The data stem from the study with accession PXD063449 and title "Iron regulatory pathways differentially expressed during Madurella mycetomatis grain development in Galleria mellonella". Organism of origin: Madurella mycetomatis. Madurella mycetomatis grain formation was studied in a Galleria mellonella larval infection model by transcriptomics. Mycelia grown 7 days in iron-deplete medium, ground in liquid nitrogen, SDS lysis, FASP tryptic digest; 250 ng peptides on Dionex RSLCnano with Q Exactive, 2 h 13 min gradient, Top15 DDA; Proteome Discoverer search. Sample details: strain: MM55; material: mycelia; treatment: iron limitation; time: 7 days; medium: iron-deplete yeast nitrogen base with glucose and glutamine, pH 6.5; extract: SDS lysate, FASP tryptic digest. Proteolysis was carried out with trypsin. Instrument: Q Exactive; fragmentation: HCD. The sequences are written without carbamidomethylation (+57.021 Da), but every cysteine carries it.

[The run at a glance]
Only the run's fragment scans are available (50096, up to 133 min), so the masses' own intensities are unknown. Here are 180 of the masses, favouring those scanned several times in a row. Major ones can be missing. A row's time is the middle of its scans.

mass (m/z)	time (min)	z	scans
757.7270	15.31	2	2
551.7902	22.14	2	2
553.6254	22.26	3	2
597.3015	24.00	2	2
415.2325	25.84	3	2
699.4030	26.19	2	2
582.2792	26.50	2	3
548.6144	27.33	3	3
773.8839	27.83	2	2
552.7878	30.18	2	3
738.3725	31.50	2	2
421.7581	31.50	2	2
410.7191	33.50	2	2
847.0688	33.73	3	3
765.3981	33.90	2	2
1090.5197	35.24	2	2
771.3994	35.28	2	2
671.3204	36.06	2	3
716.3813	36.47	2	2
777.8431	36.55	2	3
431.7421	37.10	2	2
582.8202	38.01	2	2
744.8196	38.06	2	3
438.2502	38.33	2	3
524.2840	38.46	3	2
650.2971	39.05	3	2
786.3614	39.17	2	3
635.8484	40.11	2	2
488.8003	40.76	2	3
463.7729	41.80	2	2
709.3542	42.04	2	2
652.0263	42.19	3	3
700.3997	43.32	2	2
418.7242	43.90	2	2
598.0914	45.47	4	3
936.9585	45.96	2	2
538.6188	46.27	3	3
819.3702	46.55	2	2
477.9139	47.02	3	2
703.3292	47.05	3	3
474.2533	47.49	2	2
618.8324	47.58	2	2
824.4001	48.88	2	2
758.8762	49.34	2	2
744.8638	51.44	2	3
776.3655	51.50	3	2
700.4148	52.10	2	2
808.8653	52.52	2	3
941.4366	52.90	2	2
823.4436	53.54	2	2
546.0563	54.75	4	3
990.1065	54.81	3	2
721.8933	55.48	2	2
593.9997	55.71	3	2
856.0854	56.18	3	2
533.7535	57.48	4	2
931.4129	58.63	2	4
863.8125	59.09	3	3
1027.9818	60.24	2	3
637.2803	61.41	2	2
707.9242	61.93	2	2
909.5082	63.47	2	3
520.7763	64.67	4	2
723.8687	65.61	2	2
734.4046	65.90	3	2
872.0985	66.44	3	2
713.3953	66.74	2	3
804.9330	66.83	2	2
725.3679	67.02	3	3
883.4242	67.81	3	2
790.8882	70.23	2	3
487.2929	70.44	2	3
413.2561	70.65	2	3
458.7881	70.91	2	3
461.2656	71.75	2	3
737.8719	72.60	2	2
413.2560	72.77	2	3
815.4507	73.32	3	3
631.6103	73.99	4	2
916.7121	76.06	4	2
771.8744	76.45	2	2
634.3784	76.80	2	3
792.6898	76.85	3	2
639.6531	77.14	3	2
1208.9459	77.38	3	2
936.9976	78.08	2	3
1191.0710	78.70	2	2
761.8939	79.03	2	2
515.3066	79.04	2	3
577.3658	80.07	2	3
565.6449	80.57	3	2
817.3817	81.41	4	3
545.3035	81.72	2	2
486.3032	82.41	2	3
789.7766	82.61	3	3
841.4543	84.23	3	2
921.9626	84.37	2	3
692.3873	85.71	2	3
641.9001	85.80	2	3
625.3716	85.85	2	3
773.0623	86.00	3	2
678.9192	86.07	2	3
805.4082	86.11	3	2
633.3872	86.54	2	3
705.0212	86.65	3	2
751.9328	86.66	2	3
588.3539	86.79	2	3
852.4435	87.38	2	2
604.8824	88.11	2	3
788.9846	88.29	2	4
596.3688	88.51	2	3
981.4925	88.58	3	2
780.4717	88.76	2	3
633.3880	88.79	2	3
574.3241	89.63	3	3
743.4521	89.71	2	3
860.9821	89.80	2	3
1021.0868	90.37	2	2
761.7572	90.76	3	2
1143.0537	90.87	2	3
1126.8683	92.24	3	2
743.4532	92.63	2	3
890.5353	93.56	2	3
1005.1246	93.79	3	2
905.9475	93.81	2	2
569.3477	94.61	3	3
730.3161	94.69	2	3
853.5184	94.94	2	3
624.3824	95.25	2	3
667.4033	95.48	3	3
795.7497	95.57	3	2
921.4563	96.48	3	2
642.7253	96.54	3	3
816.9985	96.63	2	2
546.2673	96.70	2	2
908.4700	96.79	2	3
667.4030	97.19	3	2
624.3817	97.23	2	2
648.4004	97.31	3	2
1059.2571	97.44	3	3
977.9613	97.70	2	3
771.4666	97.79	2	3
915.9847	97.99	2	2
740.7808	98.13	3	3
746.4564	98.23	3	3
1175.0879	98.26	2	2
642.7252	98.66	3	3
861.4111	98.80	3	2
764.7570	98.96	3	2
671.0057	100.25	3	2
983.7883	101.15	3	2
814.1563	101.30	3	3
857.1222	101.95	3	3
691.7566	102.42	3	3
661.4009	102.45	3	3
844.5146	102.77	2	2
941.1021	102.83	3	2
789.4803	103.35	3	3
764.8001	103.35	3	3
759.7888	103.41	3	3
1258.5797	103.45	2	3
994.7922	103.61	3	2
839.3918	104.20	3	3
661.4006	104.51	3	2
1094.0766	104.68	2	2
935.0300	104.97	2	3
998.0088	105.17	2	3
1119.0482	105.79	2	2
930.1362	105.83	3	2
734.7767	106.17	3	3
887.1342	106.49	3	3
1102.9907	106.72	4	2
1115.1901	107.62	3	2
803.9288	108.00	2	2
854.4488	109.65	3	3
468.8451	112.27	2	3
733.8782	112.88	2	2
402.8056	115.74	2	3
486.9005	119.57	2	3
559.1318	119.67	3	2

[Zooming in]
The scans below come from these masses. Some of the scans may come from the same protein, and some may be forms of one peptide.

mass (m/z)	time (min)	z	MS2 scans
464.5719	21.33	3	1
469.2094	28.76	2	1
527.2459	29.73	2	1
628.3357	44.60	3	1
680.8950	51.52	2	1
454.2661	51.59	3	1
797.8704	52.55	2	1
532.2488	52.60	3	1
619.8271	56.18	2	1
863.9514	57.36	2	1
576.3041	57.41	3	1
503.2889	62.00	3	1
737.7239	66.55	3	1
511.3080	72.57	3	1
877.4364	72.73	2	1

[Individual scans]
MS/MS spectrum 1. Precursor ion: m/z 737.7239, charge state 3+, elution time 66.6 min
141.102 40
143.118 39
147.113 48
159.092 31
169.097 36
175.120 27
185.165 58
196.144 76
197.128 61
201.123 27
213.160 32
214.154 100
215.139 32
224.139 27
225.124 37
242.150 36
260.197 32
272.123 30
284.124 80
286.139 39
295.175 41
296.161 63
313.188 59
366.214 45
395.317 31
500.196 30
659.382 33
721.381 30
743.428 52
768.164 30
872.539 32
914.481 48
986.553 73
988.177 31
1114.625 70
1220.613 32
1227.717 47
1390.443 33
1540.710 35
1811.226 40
Fragment annotation: 147.113 -> y1+ +K, 260.197 -> y2+ +L, 659.382 -> y5+ +RNE, 986.553 -> y8+ +DLV, 1114.625 -> y9+ +Q, 1227.717 -> y10+ +L, 914.481 -> y16++, 242.150 -> b2+ +QL, 313.188 -> b3+ +A, 224.139 -> b2-H2O+, 225.124 -> b2-NH3+, 295.175 -> b3-H2O+, 296.161 -> b3-NH3+, 366.214 -> b4-H2O+, 214.154 -> a2+, 141.102 -> int AP-CO, 169.097 -> int AP, 185.165 -> int LV-CO, 197.128 -> int TL-H2O, 213.160 -> int LV, 215.139 -> int TL, 284.124 -> int PAD, 500.196 -> int PADSE
Peptide candidates:
#1 QLAAPADSETLQDLVRNELK [strong, 90%]
Source protein: Pleckstrin y domain-containing family A member 8 (MMYC01_201548, A0A175WEK6)

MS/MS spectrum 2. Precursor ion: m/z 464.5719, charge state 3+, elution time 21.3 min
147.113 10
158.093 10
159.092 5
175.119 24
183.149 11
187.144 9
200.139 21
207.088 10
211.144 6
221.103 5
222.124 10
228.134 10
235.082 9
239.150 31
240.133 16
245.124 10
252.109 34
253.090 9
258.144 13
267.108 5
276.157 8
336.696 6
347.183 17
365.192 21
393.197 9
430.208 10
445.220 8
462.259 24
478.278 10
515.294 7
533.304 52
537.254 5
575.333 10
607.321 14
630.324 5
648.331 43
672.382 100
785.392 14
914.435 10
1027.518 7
Fragment annotation: 175.119 -> y1+ +R, 533.304 -> y5+, 648.331 -> y6+ +D, 785.392 -> y7+ +H, 393.197 -> y7++, 914.435 -> y8+ +E, 1027.518 -> y9+ +L, 252.109 -> b2+ +HN, 365.192 -> b3+ +I, 478.278 -> b4+ +L, 607.321 -> b5+ +E, 430.208 -> b7++ +HD, 158.093 -> y1-NH3+, 245.124 -> y2-NH3+, 515.294 -> y5-H2O+, 630.324 -> y6-H2O+, 235.082 -> b2-NH3+, 347.183 -> b3-H2O+, 200.139 -> int NI-CO, 228.134 -> int NI, 267.108 -> int EH
Peptide candidates:
#1 HNILEHDASLSR [very strong, 99%]
Source protein: Putative sterigmatocystin biosynthesis peroxidase stcC (MMYC01_207222, A0A175VYS0)

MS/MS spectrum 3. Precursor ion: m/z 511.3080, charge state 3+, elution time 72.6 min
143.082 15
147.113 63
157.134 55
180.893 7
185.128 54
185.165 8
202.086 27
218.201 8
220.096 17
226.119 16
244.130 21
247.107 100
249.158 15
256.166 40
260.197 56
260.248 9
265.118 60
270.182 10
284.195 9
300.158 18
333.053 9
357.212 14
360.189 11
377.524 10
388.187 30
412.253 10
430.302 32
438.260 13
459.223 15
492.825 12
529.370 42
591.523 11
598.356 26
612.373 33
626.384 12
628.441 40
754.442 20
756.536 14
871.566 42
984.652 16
Fragment annotation: 147.113 -> y1+ +K, 260.197 -> y2+ +L, 430.302 -> y4+ +GI, 529.370 -> y5+ +V, 628.441 -> y6+ +V, 756.536 -> y7+ +K, 871.566 -> y8+ +D, 984.652 -> y9+ +L, 492.825 -> y9++, 388.187 -> b3-H2O+, 459.223 -> b4-H2O+, 265.118 -> a2+, 143.082 -> int AA, 157.134 -> int LA-CO, 185.128 -> int LA, 244.130 -> int DK, 256.166 -> int LAA, 270.182 -> int VGI, 284.195 -> int GIL, 300.158 -> int ALD, 357.212 -> int LDK
Peptide candidates:
#1 EYLAALDKVVGILK [very strong, 99%]
Source protein: Pleckstrin y domain-containing family A member 8 (MMYC01_201548, A0A175WEK6)

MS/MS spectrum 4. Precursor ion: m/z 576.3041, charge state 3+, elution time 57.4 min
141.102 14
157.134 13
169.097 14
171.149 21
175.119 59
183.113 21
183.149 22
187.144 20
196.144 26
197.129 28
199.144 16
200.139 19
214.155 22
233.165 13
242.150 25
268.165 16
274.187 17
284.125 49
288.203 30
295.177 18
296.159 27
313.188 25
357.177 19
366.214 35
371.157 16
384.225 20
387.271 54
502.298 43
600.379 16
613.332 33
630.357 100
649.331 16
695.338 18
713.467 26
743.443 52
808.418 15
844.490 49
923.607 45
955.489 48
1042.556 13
Compared with scan 1, this peptide measures about 484.26 Da lighter. Recurring here: scan 1's b2+ and b3+. Moved by the same mass: that scan's y5+ to 175.119 (y1+ here), y8+ to 502.298 (y4+ here), y9+ to 630.357 (y5+ here), y10+ to 743.443 (y6+ here).
Fragment annotation: 175.119 -> y1+ +R, 274.187 -> y2+ +V, 387.271 -> y3+ +L, 502.298 -> y4+ +D, 630.357 -> y5+ +Q, 743.443 -> y6+ +L, 844.490 -> y7+ +T, 242.150 -> b2+ +QL, 313.188 -> b3+ +A, 384.225 -> b4+ +A, 613.332 -> y5-NH3+, 1042.556 -> y9-H2O+, 295.177 -> b3-H2O+, 296.159 -> b3-NH3+, 366.214 -> b4-H2O+, 649.331 -> b7-H2O+, 214.155 -> a2+, 141.102 -> int AP-CO, 169.097 -> int AP, 284.125 -> int PAD, 357.177 -> int LQD, 371.157 -> int PADS
Peptide candidates:
#1 QLAAPADSETLQDLVR [very strong, 99%]
Source protein: Pleckstrin y domain-containing family A member 8 (MMYC01_201548, A0A175WEK6)

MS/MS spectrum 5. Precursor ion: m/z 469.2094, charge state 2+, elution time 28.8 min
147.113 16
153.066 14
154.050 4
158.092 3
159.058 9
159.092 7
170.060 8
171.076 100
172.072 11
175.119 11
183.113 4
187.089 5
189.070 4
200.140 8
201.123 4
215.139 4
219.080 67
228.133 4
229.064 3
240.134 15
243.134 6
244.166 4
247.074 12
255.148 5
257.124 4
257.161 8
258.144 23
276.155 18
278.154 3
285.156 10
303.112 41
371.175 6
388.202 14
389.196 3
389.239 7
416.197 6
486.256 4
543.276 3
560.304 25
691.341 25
Fragment annotation: 147.113 -> y1+ +K, 276.155 -> y2+ +E, 389.239 -> y3+ +I, 560.304 -> y5+ +GN, 691.341 -> y6+ +M, 247.074 -> b2+ +DM, 258.144 -> y2-H2O+, 486.256 -> y4-NH3+, 543.276 -> y5-NH3+, 229.064 -> b2-H2O+, 219.080 -> a2+, 285.156 -> int GNI, 303.112 -> int MGN, 416.197 -> int MGNI
Peptide candidates:
#1 DMMGNIEK [very strong, 99%]
Source protein: Pleckstrin y domain-containing family A member 8 (MMYC01_201548, A0A175WEK6)

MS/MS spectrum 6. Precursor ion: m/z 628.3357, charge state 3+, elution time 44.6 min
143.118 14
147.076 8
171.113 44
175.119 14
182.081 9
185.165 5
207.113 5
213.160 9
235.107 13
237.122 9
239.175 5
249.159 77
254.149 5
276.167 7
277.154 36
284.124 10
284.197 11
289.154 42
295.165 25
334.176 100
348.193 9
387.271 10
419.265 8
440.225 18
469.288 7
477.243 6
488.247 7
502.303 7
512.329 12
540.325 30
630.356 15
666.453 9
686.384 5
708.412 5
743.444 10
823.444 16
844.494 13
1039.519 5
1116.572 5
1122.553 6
Against scan 4, this peptide measures about 156.09 Da heavier. Shared peaks include scan 4's y1+, y3+, y4+, y5+, y6+ and y7+. Shifted by that mass: that scan's b3+ to 469.288 (b4+ here), b4+ to 540.325 (b5+ here).
Fragment annotation: 175.119 -> y1+ +R, 387.271 -> y3+ +LV, 502.303 -> y4+ +D, 630.356 -> y5+ +Q, 743.444 -> y6+ +L, 844.494 -> y7+ +T, 469.288 -> b4+, 540.325 -> b5+ +A, 708.412 -> b7+ +PA, 823.444 -> b8+ +D, 1039.519 -> b10+ +SE, 1122.553 -> b11-H2O+, 512.329 -> a5+, 284.124 -> int PAD
Peptide candidates:
#1 RQLAAPADSETLQDLVR [very strong, 99%]
Source protein: Pleckstrin y domain-containing family A member 8 (MMYC01_201548, A0A175WEK6)

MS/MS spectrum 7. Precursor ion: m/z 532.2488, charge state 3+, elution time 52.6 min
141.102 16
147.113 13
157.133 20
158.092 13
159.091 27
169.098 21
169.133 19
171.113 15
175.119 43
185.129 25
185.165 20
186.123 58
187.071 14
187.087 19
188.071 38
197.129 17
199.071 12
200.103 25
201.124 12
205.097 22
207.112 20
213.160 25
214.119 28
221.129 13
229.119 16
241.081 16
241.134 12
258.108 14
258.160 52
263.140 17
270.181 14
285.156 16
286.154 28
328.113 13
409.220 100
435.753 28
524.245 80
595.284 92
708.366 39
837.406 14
Fragment annotation: 175.119 -> y1+ +R, 409.220 -> y3+ +SF, 524.245 -> y4+ +D, 595.284 -> y5+ +A, 708.366 -> y6+ +L, 837.406 -> y7+ +E, 214.119 -> b2+ +NV, 285.156 -> b3+ +A, 158.092 -> y1-NH3+, 186.123 -> a2+, 157.133 -> int LA-CO, 171.113 -> int VA, 185.129 -> int LA, 187.071 -> int AD, 200.103 -> int AQ, 258.108 -> int QE
Peptide candidates:
#1 NVAQESEELADSFR [very strong, 99%]
Source protein: Pleckstrin y domain-containing family A member 8 (MMYC01_201548, A0A175WEK6)

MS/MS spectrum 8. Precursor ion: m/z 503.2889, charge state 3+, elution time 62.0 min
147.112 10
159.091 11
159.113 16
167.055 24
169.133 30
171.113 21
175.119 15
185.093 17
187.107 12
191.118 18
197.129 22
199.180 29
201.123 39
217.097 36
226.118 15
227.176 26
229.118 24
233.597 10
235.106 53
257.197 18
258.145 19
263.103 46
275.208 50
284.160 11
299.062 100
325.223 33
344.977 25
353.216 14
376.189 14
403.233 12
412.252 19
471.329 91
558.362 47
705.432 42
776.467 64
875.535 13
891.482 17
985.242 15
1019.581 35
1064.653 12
Fragment annotation: 147.112 -> y1+ +K, 275.208 -> y2+ +K, 471.329 -> y4+ +PV, 558.362 -> y5+ +S, 705.432 -> y6+ +F, 353.216 -> y6++, 776.467 -> y7+ +A, 875.535 -> y8+ +V, 1019.581 -> y10+ +GS, 263.103 -> b2+ +FD, 376.189 -> b3+ +L, 257.197 -> y2-H2O+, 235.106 -> a2+, 159.113 -> int SV-CO, 169.133 -> int PV-CO, 171.113 -> int LG, 185.093 -> int SP, 187.107 -> int SV, 197.129 -> int PV, 199.180 -> int LL-CO, 201.123 -> int DL-CO, 227.176 -> int LL, 229.118 -> int DL, 258.145 -> int LGS, 284.160 -> int SPV, 325.223 -> int PVK, 412.252 -> int SPVK
Peptide candidates:
#1 FDLLGSVAFSPVKK [very strong, 99%]
Source protein: Pleckstrin y domain-containing family A member 8 (MMYC01_201548, A0A175WEK6)

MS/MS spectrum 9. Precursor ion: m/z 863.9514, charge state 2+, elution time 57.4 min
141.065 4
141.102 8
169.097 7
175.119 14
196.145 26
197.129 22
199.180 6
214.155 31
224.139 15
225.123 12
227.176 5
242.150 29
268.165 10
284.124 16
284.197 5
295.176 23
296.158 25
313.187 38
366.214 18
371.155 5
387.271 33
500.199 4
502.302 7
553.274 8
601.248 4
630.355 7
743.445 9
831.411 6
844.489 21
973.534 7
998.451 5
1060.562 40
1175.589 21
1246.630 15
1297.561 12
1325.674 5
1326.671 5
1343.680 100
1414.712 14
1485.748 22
Same neutral mass as scan 4, in a different charge state and at about the same time. Recurring here: that scan's b2+, b3+, y1+, y3+, y4+, y5+, y6+ and y7+.
Fragment annotation: 175.119 -> y1+ +R, 387.271 -> y3+ +LV, 502.302 -> y4+ +D, 630.355 -> y5+ +Q, 743.445 -> y6+ +L, 844.489 -> y7+ +T, 973.534 -> y8+ +E, 1060.562 -> y9+ +S, 1175.589 -> y10+ +D, 1246.630 -> y11+ +A, 1343.680 -> y12+ +P, 1414.712 -> y13+ +A, 1485.748 -> y14+ +A, 242.150 -> b2+ +QL, 313.187 -> b3+ +A, 1325.674 -> y12-H2O+, 224.139 -> b2-H2O+, 225.123 -> b2-NH3+, 295.176 -> b3-H2O+, 296.158 -> b3-NH3+, 366.214 -> b4-H2O+, 214.155 -> a2+, 141.102 -> int AP-CO, 169.097 -> int AP, 284.124 -> int PAD, 371.155 -> int PADS, 500.199 -> int PADSE, 601.248 -> int PADSET, 1326.671 -> y12-H2O+ 13C
Peptide candidates:
#1 QLAAPADSETLQDLVR [very strong, 99%]
Source protein: Pleckstrin y domain-containing family A member 8 (MMYC01_201548, A0A175WEK6)
Looks chimeric with: ILGFPSDSSGVDAYGSR (2+, m/z 864.42): 227.176 -> b2+, 284.197 -> b3+, 553.274 -> y5+, 998.451 -> y10+, 1297.561 -> y13+

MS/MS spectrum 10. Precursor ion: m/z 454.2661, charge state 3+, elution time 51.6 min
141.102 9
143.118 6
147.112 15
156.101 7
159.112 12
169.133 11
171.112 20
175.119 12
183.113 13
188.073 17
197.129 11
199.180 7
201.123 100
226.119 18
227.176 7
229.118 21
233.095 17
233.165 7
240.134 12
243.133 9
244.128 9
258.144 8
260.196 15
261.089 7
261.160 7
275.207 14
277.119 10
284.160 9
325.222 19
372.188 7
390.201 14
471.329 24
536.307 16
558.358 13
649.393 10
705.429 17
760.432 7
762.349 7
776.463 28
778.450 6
Against scan 8, this peptide measures about 147.07 Da lighter. The peaks in common include that scan's y1+, y2+, y4+, y5+, y6+ and y7+. Shifted by that mass: scan 8's b3+ to 229.118 (b2+ here).
Fragment annotation: 147.112 -> y1+ +K, 275.207 -> y2+ +K, 471.329 -> y4+ +PV, 558.358 -> y5+ +S, 705.429 -> y6+ +F, 776.463 -> y7+ +A, 229.118 -> b2+ +DL, 201.123 -> a2+, 143.118 -> int LG-CO, 169.133 -> int PV-CO, 171.112 -> int LG, 197.129 -> int PV, 199.180 -> int LL-CO, 226.119 -> int GSV-H2O, 227.176 -> int LL, 240.134 -> int LGS-H2O, 244.128 -> int GSV, 258.144 -> int LGS, 284.160 -> int SPV, 325.222 -> int PVK
Peptide candidates:
#1 DLLGSVAFSPVKK [very strong, 99%]
Source protein: Pleckstrin y domain-containing family A member 8 (MMYC01_201548, A0A175WEK6)

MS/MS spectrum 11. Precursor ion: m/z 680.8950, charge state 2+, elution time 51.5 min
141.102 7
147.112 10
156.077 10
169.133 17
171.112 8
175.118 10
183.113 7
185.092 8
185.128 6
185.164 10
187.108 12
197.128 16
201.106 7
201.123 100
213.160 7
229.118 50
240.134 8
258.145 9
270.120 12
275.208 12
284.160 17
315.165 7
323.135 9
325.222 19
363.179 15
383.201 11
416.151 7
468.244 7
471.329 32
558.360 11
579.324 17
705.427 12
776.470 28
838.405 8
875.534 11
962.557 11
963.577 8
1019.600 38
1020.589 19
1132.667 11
The same neutral mass as scan 10, in a different charge state and at about the same time. Shared peaks include that scan's b2+, y1+, y2+, y4+, y5+, y6+ and y7+.
Fragment annotation: 147.112 -> y1+ +K, 275.208 -> y2+ +K, 471.329 -> y4+ +PV, 558.360 -> y5+ +S, 705.427 -> y6+ +F, 776.470 -> y7+ +A, 875.534 -> y8+ +V, 962.557 -> y9+ +S, 1019.600 -> y10+ +G, 1132.667 -> y11+ +L, 229.118 -> b2+ +DL, 468.244 -> b5-H2O+, 201.123 -> a2+, 169.133 -> int PV-CO, 171.112 -> int LG, 185.092 -> int SP, 187.108 -> int SV, 197.128 -> int PV, 240.134 -> int LGS-H2O, 258.145 -> int LGS, 284.160 -> int SPV, 315.165 -> int GSVA, 325.222 -> int PVK
Peptide candidates:
#1 DLLGSVAFSPVKK [very strong, 99%]
Source protein: Pleckstrin y domain-containing family A member 8 (MMYC01_201548, A0A175WEK6)

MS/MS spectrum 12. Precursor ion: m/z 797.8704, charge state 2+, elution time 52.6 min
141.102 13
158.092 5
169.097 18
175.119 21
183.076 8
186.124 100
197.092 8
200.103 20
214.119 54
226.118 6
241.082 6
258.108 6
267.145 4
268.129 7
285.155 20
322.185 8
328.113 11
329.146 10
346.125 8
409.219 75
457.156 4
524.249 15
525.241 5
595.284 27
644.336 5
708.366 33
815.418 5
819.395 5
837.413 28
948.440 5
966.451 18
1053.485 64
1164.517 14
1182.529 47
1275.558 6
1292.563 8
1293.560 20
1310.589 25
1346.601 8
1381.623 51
The same neutral mass as scan 7, in a different charge state and at about the same time. The peaks in common include scan 7's b2+, b3+, y1+, y3+, y4+, y5+, y6+ and y7+.
Fragment annotation: 175.119 -> y1+ +R, 322.185 -> y2+ +F, 409.219 -> y3+ +S, 524.249 -> y4+ +D, 595.284 -> y5+ +A, 708.366 -> y6+ +L, 837.413 -> y7+ +E, 966.451 -> y8+ +E, 1053.485 -> y9+ +S, 1182.529 -> y10+ +E, 1310.589 -> y11+ +Q, 1381.623 -> y12+ +A, 214.119 -> b2+ +NV, 285.155 -> b3+ +A, 158.092 -> y1-NH3+, 819.395 -> y7-H2O+, 948.440 -> y8-H2O+, 1164.517 -> y10-H2O+, 1293.560 -> y11-NH3+, 197.092 -> b2-NH3+, 267.145 -> b3-H2O+, 268.129 -> b3-NH3+, 186.124 -> a2+, 200.103 -> int AQ, 258.108 -> int QE, 328.113 -> int ESE-H2O, 329.146 -> int AQE, 346.125 -> int ESE
Peptide candidates:
#1 NVAQESEELADSFR [very strong, 99%]
Source protein: Pleckstrin y domain-containing family A member 8 (MMYC01_201548, A0A175WEK6)

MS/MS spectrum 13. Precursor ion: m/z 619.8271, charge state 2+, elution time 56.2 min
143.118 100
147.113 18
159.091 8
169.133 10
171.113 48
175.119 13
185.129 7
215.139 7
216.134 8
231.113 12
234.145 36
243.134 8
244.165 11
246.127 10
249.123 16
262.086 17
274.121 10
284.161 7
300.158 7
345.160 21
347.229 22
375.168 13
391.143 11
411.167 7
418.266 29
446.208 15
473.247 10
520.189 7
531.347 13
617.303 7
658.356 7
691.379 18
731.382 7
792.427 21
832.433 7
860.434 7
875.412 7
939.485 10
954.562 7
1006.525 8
Fragment annotation: 147.113 -> y1+ +K, 234.145 -> y2+ +S, 347.229 -> y3+ +L, 418.266 -> y4+ +A, 531.347 -> y5+ +I, 691.379 -> y6+ +C, 792.427 -> y7+ +T, 171.113 -> b2+ +GL, 300.158 -> b3+ +E, 216.134 -> y2-H2O+, 143.118 -> a2+, 185.129 -> int IA, 215.139 -> int LE-CO, 231.113 -> int FT-H2O, 243.134 -> int LE, 246.127 -> int CI-CO, 249.123 -> int FT, 262.086 -> int TC, 274.121 -> int CI, 345.160 -> int CIA, 375.168 -> int TCI, 446.208 -> int TCIA
Peptide candidates:
#1 GLEFTCIALSK [very strong, 99%]
Source protein: Pleckstrin y domain-containing family A member 8 (MMYC01_201548, A0A175WEK6)

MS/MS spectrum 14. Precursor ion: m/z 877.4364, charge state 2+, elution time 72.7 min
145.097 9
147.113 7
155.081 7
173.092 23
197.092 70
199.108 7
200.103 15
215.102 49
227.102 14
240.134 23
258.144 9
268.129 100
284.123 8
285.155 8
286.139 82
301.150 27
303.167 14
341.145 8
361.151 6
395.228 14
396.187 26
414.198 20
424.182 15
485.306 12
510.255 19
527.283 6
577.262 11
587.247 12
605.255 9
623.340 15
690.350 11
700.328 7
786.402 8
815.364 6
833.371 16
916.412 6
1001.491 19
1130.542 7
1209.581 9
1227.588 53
Fragment annotation: 147.113 -> y1+ +K, 395.228 -> y3+ +TF, 510.255 -> y4+ +D, 623.340 -> y5+ +L, 786.402 -> y6+ +Y, 1001.491 -> y9+ +GGT, 1130.542 -> y10+ +E, 1227.588 -> y11+ +P, 215.102 -> b2+ +(ac)-AT, 286.139 -> b3+ +A, 414.198 -> b4+ +Q, 527.283 -> b5+ +I, 1209.581 -> y11-H2O+, 197.092 -> b2-H2O+, 268.129 -> b3-H2O+, 396.187 -> b4-H2O+, 258.144 -> a3+, 145.097 -> int TA-CO, 155.081 -> int TA-H2O, 173.092 -> int TA, 199.108 -> int PE-CO, 200.103 -> int AQ, 227.102 -> int PE, 284.123 -> int PEG, 301.150 -> int TAQ, 341.145 -> int PEGG, 605.255 -> int PEGGTY
Peptide candidates:
#1 (ac)-ATAQIPEGGTYLDTFK [very strong, 99%]
Source protein: Pleckstrin y domain-containing family A member 8 (MMYC01_201548, A0A175WEK6)

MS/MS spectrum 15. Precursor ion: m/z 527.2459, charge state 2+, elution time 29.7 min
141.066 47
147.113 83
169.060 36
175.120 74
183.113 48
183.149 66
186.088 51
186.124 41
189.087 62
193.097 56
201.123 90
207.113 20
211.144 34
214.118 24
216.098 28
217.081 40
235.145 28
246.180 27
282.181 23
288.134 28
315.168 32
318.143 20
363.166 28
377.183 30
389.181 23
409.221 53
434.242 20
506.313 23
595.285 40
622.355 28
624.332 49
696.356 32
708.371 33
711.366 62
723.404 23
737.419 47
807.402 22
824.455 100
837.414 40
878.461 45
Compared with scan 7, this peptide measures about 541.25 Da lighter. Shared peaks include that scan's y1+, y3+, y5+, y6+ and y7+.
Fragment annotation: 175.120 -> y1+ +R, 409.221 -> y3+ +SF, 595.285 -> y5+ +AD, 708.371 -> y6+ +L, 837.414 -> y7+ +E, 217.081 -> b2+ +SE, 189.087 -> a2+
Peptide candidates:
#1 SEELADSFR [very strong, 99%]
Source protein: Pleckstrin y domain-containing family A member 8 (MMYC01_201548, A0A175WEK6)

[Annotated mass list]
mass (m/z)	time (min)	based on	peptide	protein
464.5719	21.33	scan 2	HNILEHDASLSR	Putative sterigmatocystin biosynthesis peroxidase stcC (A0A175VYS0)
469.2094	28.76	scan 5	DMMGNIEK	Pleckstrin y domain-containing family A member 8 (A0A175WEK6)
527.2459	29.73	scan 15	SEELADSFR	Pleckstrin y domain-containing family A member 8 (A0A175WEK6)
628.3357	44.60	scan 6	RQLAAPADSETLQDLVR	Pleckstrin y domain-containing family A member 8 (A0A175WEK6)
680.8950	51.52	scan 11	DLLGSVAFSPVKK	Pleckstrin y domain-containing family A member 8 (A0A175WEK6)
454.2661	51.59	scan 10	DLLGSVAFSPVKK	Pleckstrin y domain-containing family A member 8 (A0A175WEK6)
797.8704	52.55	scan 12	NVAQESEELADSFR	Pleckstrin y domain-containing family A member 8 (A0A175WEK6)
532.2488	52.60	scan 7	NVAQESEELADSFR	Pleckstrin y domain-containing family A member 8 (A0A175WEK6)
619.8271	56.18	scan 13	GLEFTCIALSK	Pleckstrin y domain-containing family A member 8 (A0A175WEK6)
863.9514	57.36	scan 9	QLAAPADSETLQDLVR	Pleckstrin y domain-containing family A member 8 (A0A175WEK6)
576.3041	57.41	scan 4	QLAAPADSETLQDLVR	Pleckstrin y domain-containing family A member 8 (A0A175WEK6)
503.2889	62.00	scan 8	FDLLGSVAFSPVKK	Pleckstrin y domain-containing family A member 8 (A0A175WEK6)
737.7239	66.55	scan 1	QLAAPADSETLQDLVRNELK	Pleckstrin y domain-containing family A member 8 (A0A175WEK6)
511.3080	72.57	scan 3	EYLAALDKVVGILK	Pleckstrin y domain-containing family A member 8 (A0A175WEK6)
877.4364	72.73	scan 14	(ac)-ATAQIPEGGTYLDTFK	Pleckstrin y domain-containing family A member 8 (A0A175WEK6)

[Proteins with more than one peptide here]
- Scans 1, 3, 4, 5, 6, 7, 8, 9, 10, 11, 12, 13, 14 and 15: 11 peptides of Pleckstrin y domain-containing family A member 8 (MMYC01_201548, A0A175WEK6). These scans cover residues 2-17, 49-70, 74-94, 110-134 and 183-196 of its 206 residues.